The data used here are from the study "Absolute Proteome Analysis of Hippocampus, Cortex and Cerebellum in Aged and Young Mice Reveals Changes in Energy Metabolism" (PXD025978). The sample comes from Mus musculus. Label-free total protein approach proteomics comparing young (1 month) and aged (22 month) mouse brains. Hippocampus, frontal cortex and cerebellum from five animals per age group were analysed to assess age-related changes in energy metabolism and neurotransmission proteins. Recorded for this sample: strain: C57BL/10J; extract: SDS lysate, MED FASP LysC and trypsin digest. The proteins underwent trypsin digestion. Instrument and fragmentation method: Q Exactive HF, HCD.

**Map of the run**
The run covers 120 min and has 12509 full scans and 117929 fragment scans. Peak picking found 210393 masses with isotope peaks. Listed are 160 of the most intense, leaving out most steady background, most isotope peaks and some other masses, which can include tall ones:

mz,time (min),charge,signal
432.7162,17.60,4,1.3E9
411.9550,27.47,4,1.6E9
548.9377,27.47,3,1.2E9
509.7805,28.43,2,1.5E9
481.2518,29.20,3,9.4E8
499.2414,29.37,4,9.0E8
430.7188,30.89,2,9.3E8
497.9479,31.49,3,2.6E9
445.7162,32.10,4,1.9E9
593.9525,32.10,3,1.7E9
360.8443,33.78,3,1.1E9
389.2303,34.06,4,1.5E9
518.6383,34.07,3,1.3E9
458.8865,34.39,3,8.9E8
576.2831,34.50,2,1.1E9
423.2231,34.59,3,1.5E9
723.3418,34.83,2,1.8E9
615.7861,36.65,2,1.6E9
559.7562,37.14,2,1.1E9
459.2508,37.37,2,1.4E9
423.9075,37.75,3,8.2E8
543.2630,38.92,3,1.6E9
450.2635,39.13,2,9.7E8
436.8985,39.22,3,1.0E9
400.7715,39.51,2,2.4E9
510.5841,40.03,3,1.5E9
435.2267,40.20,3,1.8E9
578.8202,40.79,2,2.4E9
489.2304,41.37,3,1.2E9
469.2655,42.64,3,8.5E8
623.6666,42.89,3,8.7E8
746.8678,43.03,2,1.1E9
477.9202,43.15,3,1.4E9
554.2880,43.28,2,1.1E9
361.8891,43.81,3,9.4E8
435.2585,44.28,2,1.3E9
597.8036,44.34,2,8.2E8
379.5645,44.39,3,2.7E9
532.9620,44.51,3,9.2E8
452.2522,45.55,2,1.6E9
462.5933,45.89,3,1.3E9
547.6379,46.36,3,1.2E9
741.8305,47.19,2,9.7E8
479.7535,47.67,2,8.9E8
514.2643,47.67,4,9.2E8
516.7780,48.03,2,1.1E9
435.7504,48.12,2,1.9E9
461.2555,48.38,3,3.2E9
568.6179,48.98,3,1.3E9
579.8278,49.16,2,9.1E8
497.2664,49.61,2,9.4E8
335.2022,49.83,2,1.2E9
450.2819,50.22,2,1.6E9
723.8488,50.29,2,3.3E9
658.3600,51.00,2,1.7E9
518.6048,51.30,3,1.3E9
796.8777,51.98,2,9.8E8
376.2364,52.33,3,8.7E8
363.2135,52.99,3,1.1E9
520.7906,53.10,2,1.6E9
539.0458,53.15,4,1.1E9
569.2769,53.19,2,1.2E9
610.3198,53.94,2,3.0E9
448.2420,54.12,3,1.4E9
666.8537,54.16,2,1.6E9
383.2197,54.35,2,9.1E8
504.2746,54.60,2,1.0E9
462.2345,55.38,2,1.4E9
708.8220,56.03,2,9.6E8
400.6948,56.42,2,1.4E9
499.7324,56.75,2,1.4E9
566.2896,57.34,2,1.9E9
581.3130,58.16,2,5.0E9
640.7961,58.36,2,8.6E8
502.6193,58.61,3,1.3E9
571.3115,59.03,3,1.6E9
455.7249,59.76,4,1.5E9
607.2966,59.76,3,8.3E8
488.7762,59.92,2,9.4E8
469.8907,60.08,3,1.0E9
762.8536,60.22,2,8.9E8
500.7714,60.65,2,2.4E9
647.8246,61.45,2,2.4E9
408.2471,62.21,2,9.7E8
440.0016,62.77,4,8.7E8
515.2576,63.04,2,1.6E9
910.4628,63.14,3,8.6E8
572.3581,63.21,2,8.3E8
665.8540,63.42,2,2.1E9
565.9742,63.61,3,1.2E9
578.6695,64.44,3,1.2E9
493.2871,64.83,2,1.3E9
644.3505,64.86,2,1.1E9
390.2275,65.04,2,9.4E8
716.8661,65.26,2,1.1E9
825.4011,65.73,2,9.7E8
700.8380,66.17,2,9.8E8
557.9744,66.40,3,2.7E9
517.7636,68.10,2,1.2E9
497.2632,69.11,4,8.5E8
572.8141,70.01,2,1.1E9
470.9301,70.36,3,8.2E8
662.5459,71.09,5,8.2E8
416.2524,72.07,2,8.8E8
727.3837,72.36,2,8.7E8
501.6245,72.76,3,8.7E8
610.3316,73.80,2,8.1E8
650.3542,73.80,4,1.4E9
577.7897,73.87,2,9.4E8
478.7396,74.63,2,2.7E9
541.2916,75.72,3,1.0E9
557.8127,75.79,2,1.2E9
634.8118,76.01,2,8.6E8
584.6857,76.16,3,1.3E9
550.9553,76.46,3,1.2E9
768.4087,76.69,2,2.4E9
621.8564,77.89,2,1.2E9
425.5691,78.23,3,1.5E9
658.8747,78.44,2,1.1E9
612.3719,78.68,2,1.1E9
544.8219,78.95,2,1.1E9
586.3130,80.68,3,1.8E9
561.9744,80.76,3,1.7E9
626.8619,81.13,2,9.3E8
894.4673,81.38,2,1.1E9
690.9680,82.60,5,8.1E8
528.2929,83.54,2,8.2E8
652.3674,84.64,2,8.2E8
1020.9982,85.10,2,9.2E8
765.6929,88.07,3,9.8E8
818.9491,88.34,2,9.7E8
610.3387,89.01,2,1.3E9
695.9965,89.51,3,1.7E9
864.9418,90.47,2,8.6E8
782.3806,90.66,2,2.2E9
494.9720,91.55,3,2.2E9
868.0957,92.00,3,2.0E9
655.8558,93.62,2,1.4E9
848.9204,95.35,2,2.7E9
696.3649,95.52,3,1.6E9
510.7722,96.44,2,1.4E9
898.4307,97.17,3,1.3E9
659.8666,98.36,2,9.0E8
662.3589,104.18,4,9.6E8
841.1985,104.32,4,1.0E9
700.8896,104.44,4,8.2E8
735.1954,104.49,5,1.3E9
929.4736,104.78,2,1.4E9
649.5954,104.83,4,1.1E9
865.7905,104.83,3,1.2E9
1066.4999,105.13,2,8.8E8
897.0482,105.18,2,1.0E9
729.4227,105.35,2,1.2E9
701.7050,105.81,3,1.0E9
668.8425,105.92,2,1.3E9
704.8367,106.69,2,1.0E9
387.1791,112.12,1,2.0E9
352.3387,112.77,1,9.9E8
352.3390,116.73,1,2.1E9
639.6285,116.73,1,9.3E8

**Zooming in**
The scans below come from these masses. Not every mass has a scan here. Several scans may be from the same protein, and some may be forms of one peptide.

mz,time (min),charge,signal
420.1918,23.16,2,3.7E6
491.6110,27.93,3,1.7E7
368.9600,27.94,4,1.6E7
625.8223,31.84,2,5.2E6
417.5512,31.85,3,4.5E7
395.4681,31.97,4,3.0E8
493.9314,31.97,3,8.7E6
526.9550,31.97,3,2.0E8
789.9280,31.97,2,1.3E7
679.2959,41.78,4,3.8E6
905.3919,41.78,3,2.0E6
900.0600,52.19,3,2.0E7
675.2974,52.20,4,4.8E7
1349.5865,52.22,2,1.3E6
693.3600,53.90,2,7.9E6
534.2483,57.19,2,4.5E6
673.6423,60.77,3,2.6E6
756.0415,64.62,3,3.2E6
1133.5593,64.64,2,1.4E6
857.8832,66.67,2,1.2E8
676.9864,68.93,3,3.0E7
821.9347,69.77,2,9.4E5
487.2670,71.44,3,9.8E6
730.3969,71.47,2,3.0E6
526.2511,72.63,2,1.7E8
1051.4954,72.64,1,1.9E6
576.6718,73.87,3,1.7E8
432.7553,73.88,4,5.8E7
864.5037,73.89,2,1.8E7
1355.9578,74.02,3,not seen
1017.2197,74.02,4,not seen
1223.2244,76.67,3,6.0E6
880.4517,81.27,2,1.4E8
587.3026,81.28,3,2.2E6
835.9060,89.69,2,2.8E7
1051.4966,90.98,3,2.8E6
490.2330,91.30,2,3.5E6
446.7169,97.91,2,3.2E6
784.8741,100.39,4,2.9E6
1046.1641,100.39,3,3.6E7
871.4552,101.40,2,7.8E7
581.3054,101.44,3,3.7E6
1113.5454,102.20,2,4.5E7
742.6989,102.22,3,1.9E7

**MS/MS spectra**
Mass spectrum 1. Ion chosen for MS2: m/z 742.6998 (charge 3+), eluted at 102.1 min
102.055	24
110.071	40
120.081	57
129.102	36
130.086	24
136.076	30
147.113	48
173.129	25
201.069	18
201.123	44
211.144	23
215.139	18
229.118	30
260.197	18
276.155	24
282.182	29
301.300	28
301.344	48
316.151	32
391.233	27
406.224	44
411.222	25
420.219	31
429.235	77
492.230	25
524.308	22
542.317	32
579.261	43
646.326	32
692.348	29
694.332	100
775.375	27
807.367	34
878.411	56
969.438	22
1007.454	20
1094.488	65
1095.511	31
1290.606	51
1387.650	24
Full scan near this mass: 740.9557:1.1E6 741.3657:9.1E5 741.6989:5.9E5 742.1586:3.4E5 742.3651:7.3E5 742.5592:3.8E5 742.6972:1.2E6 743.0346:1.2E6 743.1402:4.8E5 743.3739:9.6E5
Suggested sequence: LSVEIPCPPPVSEADLSTDEK - confident
Source protein: Microtubule-associated protein 2 (Map2, P20357)
Annotation: 102.055 is imm E; 129.102 is y1-H2O; 130.086 is y1-NH3; 147.113 is y1; 173.129 is a2; 201.069 is int. PC; 201.123 is b2; 211.144 is int. IP; 229.118 is int. VE; 276.155 is y2; 282.182 is b3-H2O; 316.151 is int. SVE; 391.233 is int. PPPV; 411.222 is b4-H2O; 429.235 is b4; 492.230 is y4; 524.308 is b5-H2O; 542.317 is b5; 579.261 is y5; 692.348 is y6; 694.332 is y13++; 807.367 is y7; 878.411 is y8; 1007.454 is y9; 1094.488 is y10; 1290.606 is y12; 1387.650 is y13

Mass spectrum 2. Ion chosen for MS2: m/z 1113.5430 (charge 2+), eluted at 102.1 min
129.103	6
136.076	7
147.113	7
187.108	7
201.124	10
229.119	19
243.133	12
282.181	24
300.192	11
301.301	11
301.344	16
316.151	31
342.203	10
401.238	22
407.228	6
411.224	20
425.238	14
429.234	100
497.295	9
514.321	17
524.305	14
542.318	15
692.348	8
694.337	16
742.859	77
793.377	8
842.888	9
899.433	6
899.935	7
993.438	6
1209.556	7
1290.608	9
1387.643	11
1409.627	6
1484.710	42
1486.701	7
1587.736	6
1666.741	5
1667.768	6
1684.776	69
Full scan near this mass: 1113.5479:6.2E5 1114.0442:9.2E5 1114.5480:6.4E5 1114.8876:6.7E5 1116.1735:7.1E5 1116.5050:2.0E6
Same neutral mass as scan 1, in a different charge state and at about the same time. The peaks in common include that scan's b2, b4, b5, y1, y6, y12 and y13++.
Suggested sequence: LSVEIPCPPPVSEADLSTDEK - confident
Source protein: Microtubule-associated protein 2 (Map2, P20357)
Annotation: 129.103 is y1-H2O; 147.113 is y1; 187.108 is int. SV; 201.124 is b2; 229.119 is int. VE; 243.133 is int. EI; 282.181 is b3-H2O; 300.192 is b3; 316.151 is int. SVE; 342.203 is int. VEI; 401.238 is a4; 411.224 is b4-H2O; 429.234 is b4; 514.321 is a5; 524.305 is b5-H2O; 542.318 is b5; 692.348 is y6; 694.337 is y13++; 742.859 is y14++; 842.888 is y16++; 899.433 is y17++; 899.935 is y17++ iso1; 1290.608 is y12; 1484.710 is y14; 1684.776 is y16

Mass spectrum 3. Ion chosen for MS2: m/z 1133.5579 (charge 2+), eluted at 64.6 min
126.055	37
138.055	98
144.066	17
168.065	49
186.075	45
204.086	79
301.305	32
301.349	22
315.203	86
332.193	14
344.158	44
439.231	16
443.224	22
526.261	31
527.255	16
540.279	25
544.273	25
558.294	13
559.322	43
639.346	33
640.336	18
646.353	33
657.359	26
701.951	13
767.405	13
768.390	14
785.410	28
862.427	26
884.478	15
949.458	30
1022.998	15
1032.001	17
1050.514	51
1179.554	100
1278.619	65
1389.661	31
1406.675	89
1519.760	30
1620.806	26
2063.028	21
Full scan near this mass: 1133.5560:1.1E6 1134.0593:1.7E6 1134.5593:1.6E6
Suggested sequence: VTGGQTIQVETSSESPFPAK with O-linked sugar of composition HexNAc1 (+203.079 Da); the site is not settled - probable
Source protein: Microtubule-associated protein 2 (Map2, P20357)
Annotation: 138.055 is HexNAc fragment oxonium; 144.066 is HexNAc fragment oxonium; 168.065 is HexNAc-2H2O oxonium; 186.075 is HexNAc-H2O oxonium; 204.086 is HexNAc oxonium; 315.203 is y3; 344.158 is int. TGGQ; 443.224 is b5; 526.261 is b6-H2O; 544.273 is b6; 559.322 is y5; 639.346 is b7-H2O; 640.336 is b7-NH3; 646.353 is y6; 657.359 is b7; 767.405 is b8-H2O; 768.390 is b8-NH3; 785.410 is b8; 862.427 is y8; 884.478 is b9; 949.458 is y9; 1050.514 is y10; 1179.554 is y11; 1278.619 is y12; 1389.661 is y13-NH3; 1406.675 is y13; 1519.760 is y14; 1620.806 is y15; 2063.028 is Y0

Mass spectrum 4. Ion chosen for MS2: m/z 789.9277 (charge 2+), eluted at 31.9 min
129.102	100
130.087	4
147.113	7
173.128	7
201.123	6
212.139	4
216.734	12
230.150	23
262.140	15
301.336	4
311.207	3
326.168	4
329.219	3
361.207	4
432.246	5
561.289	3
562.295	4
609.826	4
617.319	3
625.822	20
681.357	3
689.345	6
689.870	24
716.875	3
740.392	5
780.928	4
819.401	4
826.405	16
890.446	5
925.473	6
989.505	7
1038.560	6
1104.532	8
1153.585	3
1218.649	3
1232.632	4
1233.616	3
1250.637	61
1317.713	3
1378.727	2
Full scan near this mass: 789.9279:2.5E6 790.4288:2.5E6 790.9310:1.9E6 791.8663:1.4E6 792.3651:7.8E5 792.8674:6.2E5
Suggested sequence: VTKPDLVHQEAVDK - confident
Source protein: Microtubule-associated protein 2 (Map2, P20357)
Annotation: 129.102 is y1-H2O; 130.087 is y1-NH3; 147.113 is y1; 173.128 is a2; 201.123 is b2; 212.139 is int. TK-H2O; 230.150 is int. TK; 262.140 is y2; 311.207 is b3-H2O; 326.168 is int. PDL; 329.219 is b3; 361.207 is y3; 432.246 is y4; 561.289 is y5; 562.295 is int. PDLVH; 609.826 is b11++; 625.822 is y11++; 681.357 is y12-NH3++; 689.345 is y6; 689.870 is y12++; 716.875 is b13++; 740.392 is y13++; 780.928 is parent-H2O++; 826.405 is y7; 925.473 is y8; 1038.560 is y9; 1153.585 is y10; 1218.649 is b11; 1232.632 is y11-H2O; 1233.616 is y11-NH3; 1250.637 is y11; 1317.713 is b12; 1378.727 is y12

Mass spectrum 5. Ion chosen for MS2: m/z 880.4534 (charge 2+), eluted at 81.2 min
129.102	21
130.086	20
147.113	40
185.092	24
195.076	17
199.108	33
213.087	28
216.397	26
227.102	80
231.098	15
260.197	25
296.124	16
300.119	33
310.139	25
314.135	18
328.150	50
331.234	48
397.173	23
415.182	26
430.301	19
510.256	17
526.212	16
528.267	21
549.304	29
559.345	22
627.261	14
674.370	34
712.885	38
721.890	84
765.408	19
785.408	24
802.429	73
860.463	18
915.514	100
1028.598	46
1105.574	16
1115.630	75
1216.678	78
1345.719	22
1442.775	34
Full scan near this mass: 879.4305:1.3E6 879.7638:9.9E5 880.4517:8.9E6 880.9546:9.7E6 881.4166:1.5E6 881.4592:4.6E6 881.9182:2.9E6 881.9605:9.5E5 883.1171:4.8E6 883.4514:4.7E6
Suggested sequence: ETSPETSLIQDEVALK - confident
Source protein: Microtubule-associated protein 2 (Map2, P20357)
Annotation: 129.102 is y1-H2O; 130.086 is y1-NH3; 147.113 is y1; 185.092 is int. SP; 199.108 is int. PE-CO; 213.087 is b2-H2O; 227.102 is int. PE; 231.098 is b2; 260.197 is y2; 296.124 is int. SPE-H2O; 300.119 is b3-H2O; 310.139 is int. PET-H2O; 314.135 is int. SPE; 328.150 is int. PET; 331.234 is y3; 397.173 is b4-H2O; 415.182 is b4; 430.301 is y4; 526.212 is b5-H2O; 528.267 is int. PETSL; 559.345 is y5; 627.261 is b6-H2O; 674.370 is y6; 712.885 is y13-H2O++; 721.890 is y13++; 765.408 is y14++; 785.408 is y7-NH3; 802.429 is y7; 915.514 is y8; 1028.598 is y9; 1115.630 is y10; 1216.678 is y11; 1345.719 is y12; 1442.775 is y13

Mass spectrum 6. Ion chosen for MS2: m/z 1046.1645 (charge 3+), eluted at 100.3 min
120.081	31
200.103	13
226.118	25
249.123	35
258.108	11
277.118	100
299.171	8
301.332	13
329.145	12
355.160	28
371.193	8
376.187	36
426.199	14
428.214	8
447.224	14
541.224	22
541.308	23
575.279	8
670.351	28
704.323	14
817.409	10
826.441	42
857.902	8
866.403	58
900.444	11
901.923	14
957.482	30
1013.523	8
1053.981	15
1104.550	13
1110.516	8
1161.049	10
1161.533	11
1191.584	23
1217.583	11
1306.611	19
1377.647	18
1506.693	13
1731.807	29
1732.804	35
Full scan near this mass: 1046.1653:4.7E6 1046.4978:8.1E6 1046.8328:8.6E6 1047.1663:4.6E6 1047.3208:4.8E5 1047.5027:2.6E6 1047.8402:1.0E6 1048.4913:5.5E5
Suggested sequence: FEVAQELTLSSEAPQEADSFMGVESGHIK - confident
Source protein: Microtubule-associated protein 2 (Map2, P20357)
Annotation: 120.081 is imm F; 200.103 is int. AQ; 226.118 is int. PQ; 249.123 is a2; 258.108 is int. QE; 277.118 is b2; 299.171 is int. VAQ; 329.145 is int. AQE; 355.160 is int. PQE; 371.193 is int. QEL; 376.187 is b3; 426.199 is int. EAPQ; 428.214 is int. EVAQ; 447.224 is b4; 541.224 is int. PQEAD; 541.308 is y5; 575.279 is b5; 670.351 is y6; 704.323 is b6; 817.409 is b7; 826.441 is y8; 866.403 is y16++; 900.444 is b8-H2O; 901.923 is y17++; 957.482 is y9; 1013.523 is b9-H2O; 1104.550 is y10; 1191.584 is y11; 1306.611 is y12; 1377.647 is y13; 1506.693 is y14; 1731.807 is y16; 1732.804 is y16 iso1

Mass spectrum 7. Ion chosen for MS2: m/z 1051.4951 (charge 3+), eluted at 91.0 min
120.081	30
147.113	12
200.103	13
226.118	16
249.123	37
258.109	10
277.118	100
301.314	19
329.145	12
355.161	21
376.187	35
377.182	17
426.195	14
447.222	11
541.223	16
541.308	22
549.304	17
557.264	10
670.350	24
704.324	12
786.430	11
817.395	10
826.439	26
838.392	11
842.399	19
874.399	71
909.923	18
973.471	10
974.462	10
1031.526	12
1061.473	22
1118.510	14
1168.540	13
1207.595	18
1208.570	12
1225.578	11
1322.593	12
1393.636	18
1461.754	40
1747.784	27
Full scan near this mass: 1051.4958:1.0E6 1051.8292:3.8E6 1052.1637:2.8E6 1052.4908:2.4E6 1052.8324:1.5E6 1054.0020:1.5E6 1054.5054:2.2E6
Relative to scan 6, the neutral mass is about 15.99 Da heavier. The peaks in common include scan 6's b2, b3, b4, b6, b7, y5, y6 and y8. Moved by the same mass, divided by the ion's charge: scan 6's y9 to 973.471, y12 to 1322.593, y13 to 1393.636, y16 to 1747.784, y16++ to 874.399.
Suggested sequence: FEVAQELTLSSEAPQEADSFM[+15.9949]GVESGHIK - confident
Source protein: Microtubule-associated protein 2 (Map2, P20357)
Annotation: 120.081 is imm F; 147.113 is y1; 200.103 is int. AQ; 226.118 is int. PQ; 249.123 is a2; 258.109 is int. QE; 277.118 is b2; 329.145 is int. AQE; 355.161 is int. PQE; 376.187 is b3; 426.195 is int. EAPQ; 447.222 is b4; 541.223 is int. PQEAD; 541.308 is y5; 557.264 is b5-H2O; 670.350 is y6; 704.324 is b6; 817.395 is b7; 826.439 is y8; 842.399 is y16-CH4SO++; 874.399 is y16++; 909.923 is y17++; 973.471 is y9; 1031.526 is b9; 1061.473 is y20++; 1168.540 is y22++; 1322.593 is y12; 1393.636 is y13; 1747.784 is y16

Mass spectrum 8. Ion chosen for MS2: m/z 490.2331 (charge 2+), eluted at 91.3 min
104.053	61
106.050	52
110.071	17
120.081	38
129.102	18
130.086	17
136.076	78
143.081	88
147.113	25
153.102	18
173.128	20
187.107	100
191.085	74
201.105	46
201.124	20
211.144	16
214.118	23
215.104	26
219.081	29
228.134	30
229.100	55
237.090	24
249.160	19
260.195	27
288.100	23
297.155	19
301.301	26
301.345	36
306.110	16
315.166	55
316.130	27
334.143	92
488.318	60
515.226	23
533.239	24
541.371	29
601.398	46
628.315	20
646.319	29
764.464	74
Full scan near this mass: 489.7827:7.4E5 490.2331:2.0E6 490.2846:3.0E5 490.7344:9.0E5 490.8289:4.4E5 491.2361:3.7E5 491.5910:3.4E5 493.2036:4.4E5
Suggested sequence: SMSINLPMS - confident
Source protein: Microtubule-associated protein 2 (Map2, P20357)
Annotation: 104.053 is imm M; 106.050 is y1; 191.085 is a2; 219.081 is b2; 237.090 is y2; 288.100 is b3-H2O; 297.155 is int. SIN-H2O; 306.110 is b3; 315.166 is int. SIN; 316.130 is y3-H2O; 334.143 is y3; 515.226 is b5-H2O; 533.239 is b5; 628.315 is b6-H2O; 646.319 is b6

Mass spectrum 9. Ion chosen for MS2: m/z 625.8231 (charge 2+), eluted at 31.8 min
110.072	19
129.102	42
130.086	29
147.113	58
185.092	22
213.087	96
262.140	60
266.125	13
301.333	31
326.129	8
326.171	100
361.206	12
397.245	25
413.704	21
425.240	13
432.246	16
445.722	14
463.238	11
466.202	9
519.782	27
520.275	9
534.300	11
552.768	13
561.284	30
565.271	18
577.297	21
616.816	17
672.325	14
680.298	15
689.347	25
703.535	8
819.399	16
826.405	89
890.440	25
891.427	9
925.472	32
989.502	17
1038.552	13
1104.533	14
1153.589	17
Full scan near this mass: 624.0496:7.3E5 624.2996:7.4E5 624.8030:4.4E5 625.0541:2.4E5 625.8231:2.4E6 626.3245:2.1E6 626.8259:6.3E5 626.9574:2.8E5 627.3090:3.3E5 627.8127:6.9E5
Compared with scan 4, the neutral mass is about 328.21 Da lighter. The peaks in common include that scan's y3, y4, y5, y6, y7, y8, y9 and y10. Shifted by that mass, divided by the ion's charge: scan 4's b11 to 890.440 (b8 here), b11++ to 445.722 (b8++ here), b12 to 989.502 (b9 here), b13++ to 552.768 (b10++ here).
Suggested sequence: PDLVHQEAVDK - confident
Source protein: Microtubule-associated protein 2 (Map2, P20357)
Annotation: 110.072 is imm H; 129.102 is y1-H2O; 130.086 is y1-NH3; 147.113 is y1; 185.092 is a2; 213.087 is b2; 262.140 is y2; 266.125 is int. HQ; 326.171 is b3; 361.206 is y3; 397.245 is a4; 413.704 is y7++; 425.240 is b4; 432.246 is y4; 445.722 is b8++; 463.238 is y8++; 466.202 is int. HQEA; 519.782 is y9++; 552.768 is b10++; 561.284 is y5; 577.297 is y10++; 616.816 is parent-H2O++; 672.325 is y6-NH3; 689.347 is y6; 819.399 is b7; 826.405 is y7; 890.440 is b8; 925.472 is y8; 989.502 is b9; 1038.552 is y9; 1104.533 is b10; 1153.589 is y10

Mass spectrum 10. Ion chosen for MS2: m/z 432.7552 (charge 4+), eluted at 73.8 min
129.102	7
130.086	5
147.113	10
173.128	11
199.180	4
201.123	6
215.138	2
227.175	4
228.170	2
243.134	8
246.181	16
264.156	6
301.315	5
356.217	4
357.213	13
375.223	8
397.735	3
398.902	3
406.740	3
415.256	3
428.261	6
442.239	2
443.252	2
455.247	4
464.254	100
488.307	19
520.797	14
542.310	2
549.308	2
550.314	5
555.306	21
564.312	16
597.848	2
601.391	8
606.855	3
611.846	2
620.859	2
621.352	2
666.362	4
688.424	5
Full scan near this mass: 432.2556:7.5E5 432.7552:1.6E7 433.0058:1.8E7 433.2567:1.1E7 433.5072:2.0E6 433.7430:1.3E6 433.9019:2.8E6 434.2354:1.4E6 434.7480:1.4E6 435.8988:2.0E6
Suggested sequence: VRRDLATDLSLIEVK - confident
Source protein: Microtubule-associated protein 2 (Map2, P20357)
Annotation: 129.102 is y1-H2O; 130.086 is y1-NH3; 147.113 is y1; 173.128 is int. LS-CO; 199.180 is int. LI-CO; 201.123 is int. LS; 215.138 is int. IE-CO; 227.175 is int. LI; 228.170 is y2-H2O; 243.134 is int. IE; 246.181 is y2; 264.156 is b4++; 356.217 is b6++; 357.213 is y3-H2O; 375.223 is y3; 397.735 is b7-H2O++; 406.740 is b7++; 443.252 is int. SLIE; 455.247 is b8-H2O++; 464.254 is b8++; 488.307 is y4; 520.797 is b9++; 555.306 is b10-H2O++; 564.312 is b10++; 601.391 is y5; 611.846 is b11-H2O++; 620.859 is b11++; 688.424 is y6

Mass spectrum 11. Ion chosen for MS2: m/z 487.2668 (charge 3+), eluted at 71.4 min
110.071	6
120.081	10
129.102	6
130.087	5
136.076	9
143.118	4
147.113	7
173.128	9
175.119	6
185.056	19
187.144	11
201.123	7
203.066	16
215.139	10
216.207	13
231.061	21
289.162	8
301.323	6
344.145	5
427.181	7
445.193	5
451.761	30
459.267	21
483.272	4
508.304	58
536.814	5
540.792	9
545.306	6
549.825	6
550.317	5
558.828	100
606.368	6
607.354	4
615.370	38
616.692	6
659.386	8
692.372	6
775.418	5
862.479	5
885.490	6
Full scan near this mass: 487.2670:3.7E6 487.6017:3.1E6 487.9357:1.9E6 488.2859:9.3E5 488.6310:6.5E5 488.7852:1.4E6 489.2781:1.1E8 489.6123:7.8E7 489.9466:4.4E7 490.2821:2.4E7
Suggested sequence: DDLTLSRSLGLGGR - confident
Source protein: Microtubule-associated protein 2 (Map2, P20357)
Annotation: 173.128 is int. LS-CO; 175.119 is y1; 187.144 is int. LT-CO; 201.123 is int. LS; 203.066 is a2; 215.139 is int. LT; 231.061 is b2; 289.162 is y3; 344.145 is b3; 427.181 is b4-H2O; 445.193 is b4; 451.761 is y9++; 459.267 is y5; 508.304 is y10++; 549.825 is y11-H2O++; 550.317 is y11-NH3++; 558.828 is y11++; 606.368 is y12-H2O++; 615.370 is y12++; 659.386 is y7; 885.490 is y9-NH3

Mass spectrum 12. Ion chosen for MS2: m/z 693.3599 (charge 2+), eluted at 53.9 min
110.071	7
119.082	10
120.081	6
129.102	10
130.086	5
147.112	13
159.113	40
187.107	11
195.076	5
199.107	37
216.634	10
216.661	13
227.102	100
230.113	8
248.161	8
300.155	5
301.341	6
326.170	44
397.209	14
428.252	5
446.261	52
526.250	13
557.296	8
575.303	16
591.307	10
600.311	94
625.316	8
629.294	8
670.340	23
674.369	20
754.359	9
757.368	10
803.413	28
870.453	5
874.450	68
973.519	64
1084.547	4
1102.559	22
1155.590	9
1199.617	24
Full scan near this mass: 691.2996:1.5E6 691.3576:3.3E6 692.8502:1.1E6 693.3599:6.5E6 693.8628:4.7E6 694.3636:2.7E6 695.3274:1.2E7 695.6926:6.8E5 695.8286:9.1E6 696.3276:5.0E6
Suggested sequence: SVPEVAEVEPTTK - confident
Source protein: Microtubule-associated protein 2 (Map2, P20357)
Annotation: 129.102 is y1-H2O; 130.086 is y1-NH3; 147.112 is y1; 159.113 is a2; 187.107 is b2; 199.107 is int. PT; 227.102 is int. PE; 248.161 is y2; 300.155 is int. EVA; 326.170 is int. VPE; 397.209 is int. PEVA; 428.252 is y4-H2O; 446.261 is y4; 526.250 is int. PEVAE; 557.296 is y5-H2O; 575.303 is y5; 591.307 is y11-H2O++; 600.311 is y11++; 625.316 is int. PEVAEV; 674.369 is y6; 803.413 is y7; 874.450 is y8; 973.519 is y9; 1084.547 is y10-H2O; 1102.559 is y10; 1199.617 is y11

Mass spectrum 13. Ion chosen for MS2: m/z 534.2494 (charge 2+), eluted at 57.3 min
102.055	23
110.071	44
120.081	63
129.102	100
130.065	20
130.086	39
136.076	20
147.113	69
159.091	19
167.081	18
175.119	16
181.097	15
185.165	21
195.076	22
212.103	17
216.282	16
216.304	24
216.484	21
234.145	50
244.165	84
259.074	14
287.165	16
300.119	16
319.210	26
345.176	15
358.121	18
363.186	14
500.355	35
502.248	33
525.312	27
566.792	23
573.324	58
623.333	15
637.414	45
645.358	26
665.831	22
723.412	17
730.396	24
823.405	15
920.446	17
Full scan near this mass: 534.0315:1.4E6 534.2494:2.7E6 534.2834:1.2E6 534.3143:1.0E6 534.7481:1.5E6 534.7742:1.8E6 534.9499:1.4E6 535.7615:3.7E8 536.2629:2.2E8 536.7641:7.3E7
Suggested sequence: M[+15.9949]PCFPIESK - confident
Source protein: Microtubule-associated protein 2 (Map2, P20357)
Annotation: 102.055 is imm E; 120.081 is imm F; 129.102 is y1-H2O; 130.086 is y1-NH3; 147.113 is y1; 181.097 is b2-CH4SO; 234.145 is y2; 287.165 is y5++; 345.176 is y3-H2O; 363.186 is y3; 502.248 is parent-CH4SO++; 573.324 is y5; 823.405 is y7; 920.446 is y8

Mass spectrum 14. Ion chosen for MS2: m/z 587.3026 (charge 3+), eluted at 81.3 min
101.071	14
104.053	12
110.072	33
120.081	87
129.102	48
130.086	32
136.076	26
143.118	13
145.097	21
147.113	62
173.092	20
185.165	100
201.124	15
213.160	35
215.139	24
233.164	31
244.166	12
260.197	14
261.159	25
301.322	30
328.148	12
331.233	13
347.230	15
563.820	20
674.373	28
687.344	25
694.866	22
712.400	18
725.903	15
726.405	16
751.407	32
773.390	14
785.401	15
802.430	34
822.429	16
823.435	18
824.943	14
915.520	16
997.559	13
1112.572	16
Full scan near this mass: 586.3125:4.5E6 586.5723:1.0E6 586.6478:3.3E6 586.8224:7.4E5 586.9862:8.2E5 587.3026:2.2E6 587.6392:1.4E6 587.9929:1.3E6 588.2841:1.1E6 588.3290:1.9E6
Same neutral mass as scan 5, at another charge and at about the same time. The peaks in common include scan 5's y1, y2, y3, y6, y7 and y8.
Suggested sequence: ETSPETSLIQDEVALK - probable
Source protein: Microtubule-associated protein 2 (Map2, P20357)
Annotation: 101.071 is imm Q; 129.102 is y1-H2O; 130.086 is y1-NH3; 147.113 is y1; 260.197 is y2; 328.148 is int. PET; 331.233 is y3; 674.373 is y6; 785.401 is y7-NH3; 802.430 is y7; 915.520 is y8

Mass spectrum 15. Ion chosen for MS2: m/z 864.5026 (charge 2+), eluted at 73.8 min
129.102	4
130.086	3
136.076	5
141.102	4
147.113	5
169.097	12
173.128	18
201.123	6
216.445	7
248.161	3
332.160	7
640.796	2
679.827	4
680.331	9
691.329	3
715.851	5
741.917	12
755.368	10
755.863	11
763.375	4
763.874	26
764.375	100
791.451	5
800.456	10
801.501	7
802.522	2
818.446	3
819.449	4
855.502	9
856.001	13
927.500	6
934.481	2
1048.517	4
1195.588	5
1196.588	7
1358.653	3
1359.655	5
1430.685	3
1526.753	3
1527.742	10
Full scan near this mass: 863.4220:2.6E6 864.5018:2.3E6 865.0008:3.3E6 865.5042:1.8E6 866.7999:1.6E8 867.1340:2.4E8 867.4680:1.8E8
Suggested sequence: VRRDLATDLSLIEVK - possible
Source protein: Microtubule-associated protein 2 (Map2, P20357), if the peptide is right
Annotation: 129.102 is y1-H2O; 130.086 is y1-NH3; 147.113 is y1; 741.917 is b13++; 791.451 is b14++; 801.501 is y7; 855.502 is parent-H2O++; 856.001 is parent-H2O++ iso1; 927.500 is b8

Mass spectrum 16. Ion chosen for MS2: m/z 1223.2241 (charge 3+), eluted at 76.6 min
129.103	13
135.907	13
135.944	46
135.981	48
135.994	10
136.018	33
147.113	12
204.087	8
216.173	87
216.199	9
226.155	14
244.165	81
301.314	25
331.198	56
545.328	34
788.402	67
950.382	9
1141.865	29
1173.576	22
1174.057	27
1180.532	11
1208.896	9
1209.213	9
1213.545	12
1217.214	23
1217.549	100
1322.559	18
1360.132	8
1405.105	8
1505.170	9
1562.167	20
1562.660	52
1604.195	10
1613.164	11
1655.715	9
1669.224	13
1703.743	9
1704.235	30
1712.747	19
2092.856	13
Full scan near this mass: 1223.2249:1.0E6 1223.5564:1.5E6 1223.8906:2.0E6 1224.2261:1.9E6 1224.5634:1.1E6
Suggested sequence: EDMTRSTELGSDYYELSDSRGSAQESLDTISPK - possible
Source protein: Microtubule-associated protein 2 (Map2, P20357), if the peptide is right
Annotation: 129.103 is y1-H2O; 147.113 is y1; 226.155 is y2-H2O; 244.165 is y2; 331.198 is y3; 545.328 is y5; 788.402 is y15++; 950.382 is b8; 1141.865 is y31+++; 1217.214 is parent-H2O+++; 1217.549 is parent-NH3+++; 1322.559 is b12; 1562.167 is b28++; 1562.660 is b28++ iso1; 1604.195 is b29-NH3++; 1669.224 is b30++; 1703.743 is b31-H2O++; 1704.235 is b31-NH3++; 1712.747 is b31++; 2092.856 is b18

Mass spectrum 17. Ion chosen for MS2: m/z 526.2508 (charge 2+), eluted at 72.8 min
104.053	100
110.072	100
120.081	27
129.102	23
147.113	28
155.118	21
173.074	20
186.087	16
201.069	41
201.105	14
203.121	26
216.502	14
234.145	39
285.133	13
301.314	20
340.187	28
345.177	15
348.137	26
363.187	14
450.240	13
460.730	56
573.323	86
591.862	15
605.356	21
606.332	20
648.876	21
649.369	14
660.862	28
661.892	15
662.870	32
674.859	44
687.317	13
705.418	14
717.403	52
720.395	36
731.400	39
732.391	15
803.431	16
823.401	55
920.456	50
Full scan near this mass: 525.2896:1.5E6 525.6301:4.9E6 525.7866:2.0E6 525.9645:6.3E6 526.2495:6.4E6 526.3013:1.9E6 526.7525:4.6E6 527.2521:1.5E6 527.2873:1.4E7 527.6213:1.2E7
Against scan 13, this peptide measures about 16.00 Da lighter. Shared peaks include scan 13's y1, y2, y3, y5, y7 and y8.
Suggested sequence: MPCFPIESK - confident
Source protein: Microtubule-associated protein 2 (Map2, P20357)
Annotation: 104.053 is imm M; 120.081 is imm F; 129.102 is y1-H2O; 147.113 is y1; 173.074 is int. PC-CO; 201.069 is int. PC; 201.105 is a2; 234.145 is y2; 340.187 is int. PIE; 345.177 is y3-H2O; 348.137 is int. PCF; 363.187 is y3; 460.730 is y8++; 573.323 is y5; 687.317 is int. PCFPIE; 720.395 is y6; 823.401 is y7; 920.456 is y8

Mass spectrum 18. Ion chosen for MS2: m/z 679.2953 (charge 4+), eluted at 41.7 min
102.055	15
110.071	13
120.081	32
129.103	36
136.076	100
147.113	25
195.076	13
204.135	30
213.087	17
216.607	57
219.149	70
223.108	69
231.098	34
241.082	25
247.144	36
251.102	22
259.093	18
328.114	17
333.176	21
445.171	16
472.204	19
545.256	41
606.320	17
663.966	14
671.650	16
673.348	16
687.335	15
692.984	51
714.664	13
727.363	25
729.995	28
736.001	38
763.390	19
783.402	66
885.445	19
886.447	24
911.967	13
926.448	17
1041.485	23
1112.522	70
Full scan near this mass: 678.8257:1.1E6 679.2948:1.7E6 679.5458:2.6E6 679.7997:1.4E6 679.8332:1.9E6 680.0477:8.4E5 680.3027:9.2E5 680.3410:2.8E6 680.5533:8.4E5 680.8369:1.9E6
Suggested sequence: EESYESSGEHESLTM[+15.9949]ESLKPDEGK - probable
Source protein: Microtubule-associated protein 2 (Map2, P20357)
Annotation: 102.055 is a1; 110.071 is imm H; 129.103 is y1-H2O; 136.076 is imm Y; 147.113 is y1; 204.135 is y2; 231.098 is a2; 241.082 is b2-H2O; 259.093 is b2; 328.114 is b3-H2O; 333.176 is y3; 545.256 is y5; 663.966 is y18+++; 673.348 is y6; 692.984 is y19+++; 736.001 is y20+++

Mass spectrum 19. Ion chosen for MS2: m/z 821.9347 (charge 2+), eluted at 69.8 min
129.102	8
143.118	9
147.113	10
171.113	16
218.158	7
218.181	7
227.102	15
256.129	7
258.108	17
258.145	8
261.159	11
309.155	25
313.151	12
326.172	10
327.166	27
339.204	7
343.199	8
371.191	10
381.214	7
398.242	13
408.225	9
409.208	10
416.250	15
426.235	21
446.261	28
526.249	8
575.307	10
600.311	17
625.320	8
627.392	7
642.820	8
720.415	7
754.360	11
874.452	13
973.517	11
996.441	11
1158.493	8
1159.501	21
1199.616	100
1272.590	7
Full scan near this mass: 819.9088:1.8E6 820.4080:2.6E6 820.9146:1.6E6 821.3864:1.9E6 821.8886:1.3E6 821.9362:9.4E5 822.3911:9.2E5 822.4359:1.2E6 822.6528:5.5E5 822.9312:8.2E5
Relative to scan 12, this peptide measures about 257.15 Da heavier. Shared peaks include that scan's y1, y4, y5, y8, y9, y11 and y11++.
Suggested sequence: GLSSVPEVAEVEPTTK - probable
Source protein: Microtubule-associated protein 2 (Map2, P20357)
Annotation: 129.102 is y1-H2O; 143.118 is a2; 147.113 is y1; 171.113 is b2; 227.102 is int. PE; 258.145 is b3; 326.172 is int. VPE; 327.166 is b4-H2O; 371.191 is int. SSVP; 426.235 is b5-H2O; 446.261 is y4; 526.249 is int. PEVAE; 575.307 is y5; 600.311 is y11++; 625.320 is int. PEVAEV; 874.452 is y8; 973.517 is y9; 1199.616 is y11

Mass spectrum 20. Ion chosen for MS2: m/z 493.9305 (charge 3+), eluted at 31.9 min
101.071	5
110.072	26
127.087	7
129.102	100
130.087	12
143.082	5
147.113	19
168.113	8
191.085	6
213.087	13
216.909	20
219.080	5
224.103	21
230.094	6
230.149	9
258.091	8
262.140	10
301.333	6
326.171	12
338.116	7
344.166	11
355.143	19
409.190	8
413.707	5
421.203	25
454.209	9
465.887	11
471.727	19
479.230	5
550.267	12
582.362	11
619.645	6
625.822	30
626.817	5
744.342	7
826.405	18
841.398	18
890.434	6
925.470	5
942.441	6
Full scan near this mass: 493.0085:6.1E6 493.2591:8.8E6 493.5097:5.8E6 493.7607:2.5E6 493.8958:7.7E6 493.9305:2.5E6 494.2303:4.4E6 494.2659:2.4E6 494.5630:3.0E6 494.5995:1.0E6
Compared with scan 4, this peptide measures about 99.07 Da lighter. The two peak together, so the shorter may have broken off the longer in the ion source. Shared peaks include scan 4's y1, y2, y7, y8 and y11++. Shifted by that mass: scan 4's b3 to 230.149 (b2 here).
Suggested sequence: TKPDLVHQEAVDK - probable
Source protein: Microtubule-associated protein 2 (Map2, P20357)
Annotation: 101.071 is imm Q; 110.072 is imm H; 129.102 is y1-H2O; 130.087 is y1-NH3; 147.113 is y1; 230.149 is b2; 262.140 is y2; 326.171 is int. PDL; 413.707 is y7++; 625.822 is y11++; 826.405 is y7; 925.470 is y8

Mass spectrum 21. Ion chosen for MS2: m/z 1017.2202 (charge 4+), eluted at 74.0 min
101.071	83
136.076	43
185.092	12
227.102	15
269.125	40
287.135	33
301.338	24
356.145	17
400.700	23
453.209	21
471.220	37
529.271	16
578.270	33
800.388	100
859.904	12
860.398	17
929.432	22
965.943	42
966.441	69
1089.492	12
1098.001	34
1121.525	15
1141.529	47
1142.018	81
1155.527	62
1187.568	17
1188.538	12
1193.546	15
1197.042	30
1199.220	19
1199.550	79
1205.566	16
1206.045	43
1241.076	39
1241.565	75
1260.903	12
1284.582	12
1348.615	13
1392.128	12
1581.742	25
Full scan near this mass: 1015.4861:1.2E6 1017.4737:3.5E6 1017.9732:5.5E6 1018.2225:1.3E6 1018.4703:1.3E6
Suggested sequence: ASQPSPPAQEAGYSTLAQSYTPDHPSELPEEPSSPQER - probable
Source protein: Microtubule-associated protein 2 (Map2, P20357)
Annotation: 101.071 is imm Q; 136.076 is imm Y; 185.092 is int. PS; 227.102 is int. PE; 269.125 is b3-H2O; 287.135 is b3; 356.145 is int. PEE; 400.700 is y7++; 453.209 is b5-H2O; 471.220 is b5; 529.271 is y4; 578.270 is y10++; 800.388 is y7; 859.904 is y15++; 860.398 is y15++ iso1; 929.432 is y8; 965.943 is y17++; 966.441 is y17++ iso1; 1089.492 is y19-NH3++; 1098.001 is y19++; 1121.525 is b12; 1155.527 is y10; 1197.042 is y21-NH3++; 1199.220 is y33+++; 1199.550 is y33+++ iso1; 1241.076 is y22++; 1284.582 is b13; 1581.742 is y14

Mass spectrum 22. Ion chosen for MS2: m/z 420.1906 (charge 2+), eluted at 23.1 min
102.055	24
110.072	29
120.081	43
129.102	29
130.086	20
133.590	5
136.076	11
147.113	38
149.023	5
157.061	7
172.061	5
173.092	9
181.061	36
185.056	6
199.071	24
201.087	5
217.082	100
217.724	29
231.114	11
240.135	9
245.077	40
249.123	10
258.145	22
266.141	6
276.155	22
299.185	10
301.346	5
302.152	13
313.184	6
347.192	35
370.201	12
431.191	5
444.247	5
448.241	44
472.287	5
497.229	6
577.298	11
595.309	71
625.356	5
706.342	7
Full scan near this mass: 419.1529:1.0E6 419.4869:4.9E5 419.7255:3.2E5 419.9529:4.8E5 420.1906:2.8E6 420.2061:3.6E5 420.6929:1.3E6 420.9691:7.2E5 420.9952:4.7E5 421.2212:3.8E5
Suggested sequence: DEFTAEK - confident
Source protein: Microtubule-associated protein 2 (Map2, P20357)
Annotation: 102.055 is imm E; 120.081 is imm F; 129.102 is y1-H2O; 130.086 is y1-NH3; 147.113 is y1; 173.092 is int. TA; 201.087 is int. AE; 217.082 is a2; 231.114 is int. FT-H2O; 245.077 is b2; 249.123 is int. FT; 258.145 is y2-H2O; 276.155 is y2; 347.192 is y3; 448.241 is y4; 577.298 is y5-H2O; 595.309 is y5; 706.342 is y6-H2O

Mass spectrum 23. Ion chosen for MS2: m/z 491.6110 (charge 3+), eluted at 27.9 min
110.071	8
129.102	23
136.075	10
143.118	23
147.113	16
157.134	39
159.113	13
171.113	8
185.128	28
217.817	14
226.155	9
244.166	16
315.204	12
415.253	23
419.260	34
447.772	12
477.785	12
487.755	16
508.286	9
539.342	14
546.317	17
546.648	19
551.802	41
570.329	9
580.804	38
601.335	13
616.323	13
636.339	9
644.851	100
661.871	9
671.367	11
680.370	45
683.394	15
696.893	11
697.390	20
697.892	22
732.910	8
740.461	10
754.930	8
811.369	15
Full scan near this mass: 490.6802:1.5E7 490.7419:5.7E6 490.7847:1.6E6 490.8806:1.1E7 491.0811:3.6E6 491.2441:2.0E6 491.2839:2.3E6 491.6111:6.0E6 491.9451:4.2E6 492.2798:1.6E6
Suggested sequence: LASVSADAEVARRK - confident
Source protein: Microtubule-associated protein 2 (Map2, P20357)
Annotation: 129.102 is y1-H2O; 143.118 is int. VA-CO; 147.113 is y1; 157.134 is a2; 171.113 is int. VA; 185.128 is b2; 244.166 is a3; 415.253 is y7++; 508.286 is y9++; 551.802 is y10++; 601.335 is y11++; 636.339 is y12-NH3++; 644.851 is y12++; 671.367 is y13-H2O++; 680.370 is y13++

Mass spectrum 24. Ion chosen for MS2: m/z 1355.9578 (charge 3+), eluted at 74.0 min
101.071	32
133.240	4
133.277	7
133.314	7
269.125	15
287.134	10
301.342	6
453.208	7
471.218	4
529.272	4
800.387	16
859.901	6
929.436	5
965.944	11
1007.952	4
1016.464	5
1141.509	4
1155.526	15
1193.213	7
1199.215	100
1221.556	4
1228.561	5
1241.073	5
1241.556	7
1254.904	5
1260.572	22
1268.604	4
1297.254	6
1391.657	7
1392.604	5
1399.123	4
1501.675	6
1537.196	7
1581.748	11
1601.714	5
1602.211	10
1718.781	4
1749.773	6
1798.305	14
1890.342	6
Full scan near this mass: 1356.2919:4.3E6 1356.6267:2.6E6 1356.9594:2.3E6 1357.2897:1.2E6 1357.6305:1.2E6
Same neutral mass as scan 21, at another charge and at about the same time. The peaks in common include that scan's y4, y7, y8, y10, y14, y15++, y17++ and y22++.
Suggested sequence: ASQPSPPAQEAGYSTLAQSYTPDHPSELPEEPSSPQER - probable
Source protein: Microtubule-associated protein 2 (Map2, P20357)
Annotation: 101.071 is imm Q; 269.125 is b3-H2O; 287.134 is b3; 453.208 is b5-H2O; 471.218 is b5; 529.272 is y4; 800.387 is y7; 859.901 is y15++; 929.436 is y8; 965.944 is y17++; 1007.952 is y18-NH3++; 1016.464 is y18++; 1141.509 is y20++; 1155.526 is y10; 1241.073 is y22++; 1260.572 is y35+++; 1268.604 is y11; 1391.657 is y25++; 1501.675 is y27++; 1537.196 is y28++; 1581.748 is y14; 1601.714 is y29++; 1602.211 is y29++ iso1; 1718.781 is y15; 1749.773 is y32++; 1798.305 is y33++; 1890.342 is y35++

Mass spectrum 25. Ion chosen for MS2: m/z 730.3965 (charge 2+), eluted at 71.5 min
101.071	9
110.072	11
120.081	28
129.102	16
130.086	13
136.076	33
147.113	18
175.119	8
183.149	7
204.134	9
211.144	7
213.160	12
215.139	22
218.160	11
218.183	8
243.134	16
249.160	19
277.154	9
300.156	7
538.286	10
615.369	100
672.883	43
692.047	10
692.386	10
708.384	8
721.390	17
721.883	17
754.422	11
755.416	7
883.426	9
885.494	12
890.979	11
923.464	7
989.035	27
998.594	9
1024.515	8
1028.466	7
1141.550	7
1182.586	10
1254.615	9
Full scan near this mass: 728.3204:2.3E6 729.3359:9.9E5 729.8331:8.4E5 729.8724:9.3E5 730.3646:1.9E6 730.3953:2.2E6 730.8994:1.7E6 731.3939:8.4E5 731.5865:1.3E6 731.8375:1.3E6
Suggested sequence: DDLTLSRSLGLGGR - possible
Source protein: Microtubule-associated protein 2 (Map2, P20357), if the peptide is right
Annotation: 175.119 is y1; 615.369 is y12++; 672.883 is y13++; 721.390 is parent-H2O++; 721.883 is parent-NH3++; 885.494 is y9-NH3; 998.594 is y10-NH3

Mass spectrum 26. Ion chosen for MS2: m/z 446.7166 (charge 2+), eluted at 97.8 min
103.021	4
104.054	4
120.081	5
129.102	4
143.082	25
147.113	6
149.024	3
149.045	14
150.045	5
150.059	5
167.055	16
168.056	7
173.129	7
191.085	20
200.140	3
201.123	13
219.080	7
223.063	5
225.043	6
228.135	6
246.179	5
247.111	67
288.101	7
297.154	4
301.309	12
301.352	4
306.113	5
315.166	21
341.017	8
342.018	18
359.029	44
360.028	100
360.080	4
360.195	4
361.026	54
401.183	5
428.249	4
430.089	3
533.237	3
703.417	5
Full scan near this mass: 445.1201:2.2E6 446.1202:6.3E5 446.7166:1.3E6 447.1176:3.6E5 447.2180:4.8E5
Compared with scan 8, the neutral mass is about 87.03 Da lighter. The peaks in common include that scan's b2, b3 and b5. Shifted by that mass: that scan's y2 to 150.059 (y1 here), y3 to 247.111 (y2 here).
Suggested sequence: SMSINLPM - confident
Source protein: Microtubule-associated protein 2 (Map2, P20357)
Annotation: 104.054 is imm M; 150.059 is y1; 191.085 is a2; 219.080 is b2; 247.111 is y2; 288.101 is b3-H2O; 297.154 is int. SIN-H2O; 306.113 is b3; 315.166 is int. SIN; 360.195 is y3; 401.183 is b4-H2O; 428.249 is int. SINL; 533.237 is b5

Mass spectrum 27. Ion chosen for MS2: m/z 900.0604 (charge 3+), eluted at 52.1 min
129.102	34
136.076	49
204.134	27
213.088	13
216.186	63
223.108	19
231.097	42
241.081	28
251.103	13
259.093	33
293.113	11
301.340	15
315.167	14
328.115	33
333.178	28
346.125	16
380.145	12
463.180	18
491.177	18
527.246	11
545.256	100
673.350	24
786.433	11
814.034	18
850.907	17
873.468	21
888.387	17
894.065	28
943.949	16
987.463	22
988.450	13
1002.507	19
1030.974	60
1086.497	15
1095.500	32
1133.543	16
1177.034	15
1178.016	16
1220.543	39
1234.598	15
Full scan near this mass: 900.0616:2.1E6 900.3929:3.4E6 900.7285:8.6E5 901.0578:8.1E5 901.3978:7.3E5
Relative to scan 18, the neutral mass is about 15.99 Da lighter. Shared peaks include scan 18's b2, y2, y3, y5 and y6.
Suggested sequence: EESYESSGEHESLTMESLKPDEGK - confident
Source protein: Microtubule-associated protein 2 (Map2, P20357)
Annotation: 129.102 is y1-H2O; 136.076 is imm Y; 204.134 is y2; 213.088 is int. PD; 223.108 is int. SY-CO; 231.097 is a2; 241.081 is b2-H2O; 251.103 is int. SY; 259.093 is b2; 293.113 is int. YE; 315.167 is y3-H2O; 328.115 is b3-H2O; 333.178 is y3; 346.125 is b3; 380.145 is int. ESY; 491.177 is b4-H2O; 527.246 is y5-H2O; 545.256 is y5; 673.350 is y6; 786.433 is y7; 814.034 is y22+++; 850.907 is y15++; 873.468 is y8; 894.065 is parent-H2O+++; 943.949 is y17++; 987.463 is y18++; 1002.507 is y9; 1030.974 is y19++; 1086.497 is y20-H2O++; 1095.500 is y20++; 1133.543 is y10; 1177.034 is y21++; 1220.543 is y22++; 1234.598 is y11

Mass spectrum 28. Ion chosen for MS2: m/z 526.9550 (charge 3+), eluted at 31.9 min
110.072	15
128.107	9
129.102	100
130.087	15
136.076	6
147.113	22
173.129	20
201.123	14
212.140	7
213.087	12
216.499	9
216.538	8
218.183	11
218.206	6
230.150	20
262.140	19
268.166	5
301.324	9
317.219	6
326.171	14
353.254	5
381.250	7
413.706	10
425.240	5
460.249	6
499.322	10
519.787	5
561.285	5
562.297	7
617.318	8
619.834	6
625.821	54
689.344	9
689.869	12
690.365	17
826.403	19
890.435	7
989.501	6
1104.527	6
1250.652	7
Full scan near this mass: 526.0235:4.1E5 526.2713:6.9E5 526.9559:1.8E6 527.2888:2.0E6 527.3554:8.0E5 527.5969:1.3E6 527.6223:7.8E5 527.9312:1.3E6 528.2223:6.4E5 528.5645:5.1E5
Same neutral mass as scan 4, at another charge and at about the same time. Shared peaks include that scan's b2, y1, y2, y5, y6, y7, y11++ and y12++.
Suggested sequence: VTKPDLVHQEAVDK - confident
Source protein: Microtubule-associated protein 2 (Map2, P20357)
Annotation: 110.072 is imm H; 129.102 is y1-H2O; 130.087 is y1-NH3; 147.113 is y1; 173.129 is a2; 201.123 is b2; 212.140 is int. TK-H2O; 213.087 is int. PD; 230.150 is int. TK; 262.140 is y2; 326.171 is int. PDL; 413.706 is y7++; 425.240 is int. PDLV; 460.249 is y12+++; 519.787 is y9++; 561.285 is y5; 562.297 is int. PDLVH; 625.821 is y11++; 689.344 is y6; 689.869 is y12++; 690.365 is y12++ iso1; 826.403 is y7

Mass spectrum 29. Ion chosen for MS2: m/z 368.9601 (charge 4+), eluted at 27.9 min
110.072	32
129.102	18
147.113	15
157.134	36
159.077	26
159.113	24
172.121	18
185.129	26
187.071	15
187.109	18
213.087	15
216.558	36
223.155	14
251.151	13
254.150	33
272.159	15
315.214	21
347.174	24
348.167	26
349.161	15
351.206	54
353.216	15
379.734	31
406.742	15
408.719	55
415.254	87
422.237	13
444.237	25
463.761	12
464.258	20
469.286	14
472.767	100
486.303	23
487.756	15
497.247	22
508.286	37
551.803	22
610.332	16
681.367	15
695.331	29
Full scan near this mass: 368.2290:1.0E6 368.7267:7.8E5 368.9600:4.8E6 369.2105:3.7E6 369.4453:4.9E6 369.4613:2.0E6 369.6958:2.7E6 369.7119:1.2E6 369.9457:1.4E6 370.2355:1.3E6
Same neutral mass as scan 23, in a different charge state and at about the same time. Recurring here: scan 23's b2, y1, y7++, y9++ and y10++.
Suggested sequence: LASVSADAEVARRK - confident
Source protein: Microtubule-associated protein 2 (Map2, P20357)
Annotation: 129.102 is y1-H2O; 147.113 is y1; 157.134 is a2; 159.077 is int. AS; 159.113 is int. SV-CO; 185.129 is b2; 187.071 is int. AD; 187.109 is int. SV; 254.150 is b3-H2O; 272.159 is b3; 315.214 is y5++; 353.216 is b4-H2O; 379.734 is y6++; 406.742 is y7-NH3++; 415.254 is y7++; 463.761 is y8-H2O++; 464.258 is y8-NH3++; 472.767 is y8++; 508.286 is y9++; 551.803 is y10++

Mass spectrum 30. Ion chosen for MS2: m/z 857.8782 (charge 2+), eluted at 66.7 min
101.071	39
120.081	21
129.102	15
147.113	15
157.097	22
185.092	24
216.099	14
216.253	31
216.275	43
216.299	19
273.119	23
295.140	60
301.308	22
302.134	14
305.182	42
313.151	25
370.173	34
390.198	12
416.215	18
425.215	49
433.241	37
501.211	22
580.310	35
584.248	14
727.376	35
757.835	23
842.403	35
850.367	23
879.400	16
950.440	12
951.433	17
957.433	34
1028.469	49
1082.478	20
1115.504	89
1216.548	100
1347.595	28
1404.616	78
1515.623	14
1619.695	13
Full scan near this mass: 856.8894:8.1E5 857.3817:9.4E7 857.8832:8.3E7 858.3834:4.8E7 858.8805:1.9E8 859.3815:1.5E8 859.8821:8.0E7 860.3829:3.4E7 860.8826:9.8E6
Suggested sequence: VSDFGQMASGMN[+0.9840]VDAGK - likely
Source protein: Microtubule-associated protein 2 (Map2, P20357), if the peptide is right
Annotation: 101.071 is imm Q; 120.081 is imm F; 129.102 is y1-H2O; 147.113 is y1; 302.134 is b3; 390.198 is y4; 879.400 is y9; 950.440 is y10

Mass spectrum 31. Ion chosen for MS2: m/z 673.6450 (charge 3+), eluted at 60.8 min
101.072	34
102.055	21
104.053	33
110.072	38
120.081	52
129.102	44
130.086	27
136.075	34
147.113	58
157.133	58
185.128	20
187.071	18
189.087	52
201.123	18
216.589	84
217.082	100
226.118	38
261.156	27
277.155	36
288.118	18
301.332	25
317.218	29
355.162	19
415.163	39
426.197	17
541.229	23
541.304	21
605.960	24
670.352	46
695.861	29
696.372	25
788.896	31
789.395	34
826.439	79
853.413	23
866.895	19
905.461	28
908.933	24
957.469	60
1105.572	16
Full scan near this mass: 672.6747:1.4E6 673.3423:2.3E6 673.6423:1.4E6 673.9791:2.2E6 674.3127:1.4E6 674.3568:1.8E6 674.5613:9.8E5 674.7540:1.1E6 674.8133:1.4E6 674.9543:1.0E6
Relative to scan 6, this peptide measures about 1117.56 Da lighter. The peaks in common include that scan's y5, y6, y8 and y9.
Suggested sequence: SEAPQEADSFMGVESGHIK - probable
Source protein: Microtubule-associated protein 2 (Map2, P20357)
Annotation: 101.072 is imm Q; 102.055 is imm E; 104.053 is imm M; 110.072 is imm H; 120.081 is imm F; 129.102 is y1-H2O; 130.086 is y1-NH3; 147.113 is y1; 187.071 is int. AD; 189.087 is a2; 217.082 is b2; 226.118 is int. PQ; 288.118 is b3; 355.162 is int. PQE; 426.197 is int. EAPQ; 541.304 is y5; 670.352 is y6; 826.439 is y8; 957.469 is y9

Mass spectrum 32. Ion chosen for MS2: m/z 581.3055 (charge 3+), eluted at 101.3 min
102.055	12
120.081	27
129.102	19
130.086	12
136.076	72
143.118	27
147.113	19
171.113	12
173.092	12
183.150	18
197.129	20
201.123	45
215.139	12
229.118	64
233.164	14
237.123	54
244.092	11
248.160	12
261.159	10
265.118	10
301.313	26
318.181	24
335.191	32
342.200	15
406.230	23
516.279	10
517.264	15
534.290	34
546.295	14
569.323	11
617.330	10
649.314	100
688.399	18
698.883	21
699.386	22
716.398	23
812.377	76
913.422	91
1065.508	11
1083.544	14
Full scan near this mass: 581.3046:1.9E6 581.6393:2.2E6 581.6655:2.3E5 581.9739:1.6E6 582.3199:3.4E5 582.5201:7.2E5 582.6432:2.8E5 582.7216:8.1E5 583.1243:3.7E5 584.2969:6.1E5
Suggested sequence: VELFGLGITYDQASTK - confident
Source protein: Microtubule-associated protein 2 (Map2, P20357)
Annotation: 102.055 is imm E; 120.081 is imm F; 129.102 is y1-H2O; 130.086 is y1-NH3; 136.076 is imm Y; 143.118 is int. GL-CO; 147.113 is y1; 171.113 is int. GL; 197.129 is int. IT-H2O; 201.123 is a2; 215.139 is int. IT; 229.118 is b2; 233.164 is int. LF-CO; 237.123 is int. TY-CO; 244.092 is int. DQ; 248.160 is y2; 261.159 is int. LF; 265.118 is int. TY; 318.181 is int. LFG; 335.191 is y3; 342.200 is b3; 406.230 is y4; 516.279 is y5-H2O; 517.264 is y5-NH3; 534.290 is y5; 546.295 is b5; 649.314 is y6; 688.399 is a7; 716.398 is b7; 812.377 is y7; 913.422 is y8

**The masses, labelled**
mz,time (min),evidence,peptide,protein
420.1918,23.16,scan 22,DEFTAEK,Map2
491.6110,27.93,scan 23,LASVSADAEVARRK,Map2
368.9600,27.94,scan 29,LASVSADAEVARRK,Map2
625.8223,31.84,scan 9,PDLVHQEAVDK,Map2
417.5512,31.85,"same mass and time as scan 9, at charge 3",PDLVHQEAVDK,Map2
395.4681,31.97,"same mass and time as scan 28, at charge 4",VTKPDLVHQEAVDK,Map2
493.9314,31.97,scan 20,TKPDLVHQEAVDK,Map2
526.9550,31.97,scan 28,VTKPDLVHQEAVDK,Map2
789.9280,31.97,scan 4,VTKPDLVHQEAVDK,Map2
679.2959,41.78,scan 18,EESYESSGEHESLTM[+15.9949]ESLKPDEGK,Map2
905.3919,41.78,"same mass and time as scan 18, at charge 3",EESYESSGEHESLTM[+15.9949]ESLKPDEGK,Map2
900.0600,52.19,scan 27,EESYESSGEHESLTMESLKPDEGK,Map2
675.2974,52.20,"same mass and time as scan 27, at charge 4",EESYESSGEHESLTMESLKPDEGK,Map2
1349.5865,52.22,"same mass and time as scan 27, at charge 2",EESYESSGEHESLTMESLKPDEGK,Map2
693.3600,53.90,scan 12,SVPEVAEVEPTTK,Map2
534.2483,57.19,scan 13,M[+15.9949]PCFPIESK,Map2
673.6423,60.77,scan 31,SEAPQEADSFMGVESGHIK,Map2
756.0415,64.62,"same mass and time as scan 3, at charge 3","VTGGQTIQVETSSESPFPAK and O-linked sugar of composition HexNAc1 (+203.079 Da), position not fixed by the fragments",Map2
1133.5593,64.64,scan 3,VTGGQTIQVETSSESPFPAK + O-linked sugar of composition HexNAc1 (+203.079 Da) (site open),Map2
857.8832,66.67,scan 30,VSDFGQMASGMN[+0.9840]VDAGK (uncertain),"Map2, if the peptide is right"
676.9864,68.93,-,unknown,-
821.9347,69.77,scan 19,GLSSVPEVAEVEPTTK,Map2
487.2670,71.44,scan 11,DDLTLSRSLGLGGR,Map2
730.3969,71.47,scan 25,DDLTLSRSLGLGGR (uncertain),"Map2, if the peptide is right"
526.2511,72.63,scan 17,MPCFPIESK,Map2
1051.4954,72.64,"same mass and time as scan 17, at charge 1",MPCFPIESK,Map2
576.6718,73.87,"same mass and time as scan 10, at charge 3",VRRDLATDLSLIEVK,Map2
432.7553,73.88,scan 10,VRRDLATDLSLIEVK,Map2
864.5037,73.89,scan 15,VRRDLATDLSLIEVK (uncertain),"Map2, if the peptide is right"
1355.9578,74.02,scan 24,ASQPSPPAQEAGYSTLAQSYTPDHPSELPEEPSSPQER,Map2
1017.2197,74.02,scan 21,ASQPSPPAQEAGYSTLAQSYTPDHPSELPEEPSSPQER,Map2
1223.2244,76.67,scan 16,EDMTRSTELGSDYYELSDSRGSAQESLDTISPK (uncertain),"Map2, if the peptide is right"
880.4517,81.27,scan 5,ETSPETSLIQDEVALK,Map2
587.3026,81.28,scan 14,ETSPETSLIQDEVALK,Map2
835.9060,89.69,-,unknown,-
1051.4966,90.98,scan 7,FEVAQELTLSSEAPQEADSFM[+15.9949]GVESGHIK,Map2
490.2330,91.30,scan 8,SMSINLPMS,Map2
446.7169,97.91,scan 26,SMSINLPM,Map2
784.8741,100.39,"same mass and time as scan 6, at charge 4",FEVAQELTLSSEAPQEADSFMGVESGHIK,Map2
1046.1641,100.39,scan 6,FEVAQELTLSSEAPQEADSFMGVESGHIK,Map2
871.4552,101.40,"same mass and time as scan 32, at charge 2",VELFGLGITYDQASTK,Map2
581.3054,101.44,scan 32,VELFGLGITYDQASTK,Map2
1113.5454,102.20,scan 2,LSVEIPCPPPVSEADLSTDEK,Map2
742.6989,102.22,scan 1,LSVEIPCPPPVSEADLSTDEK,Map2

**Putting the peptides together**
- Scans 1, 2, 3, 4, 5, 6, 7, 8, 9, 10, 11, 12, 13, 14, 17, 18, 19, 20, 21, 22, 23, 24, 26, 27, 28, 29, 31 and 32: 20 peptides of Microtubule-associated protein 2 (Map2, P20357). These scans cover residues 622-659, 680-693, 700-708, 757-765, 776-795, 821-834, 906-920, 929-935, 989-1004, 1020-1035, 1078-1106, 1120-1157 and 1159-1195 of its 1828 residues. Scans 15, 16, 25 and 30 may belong here too.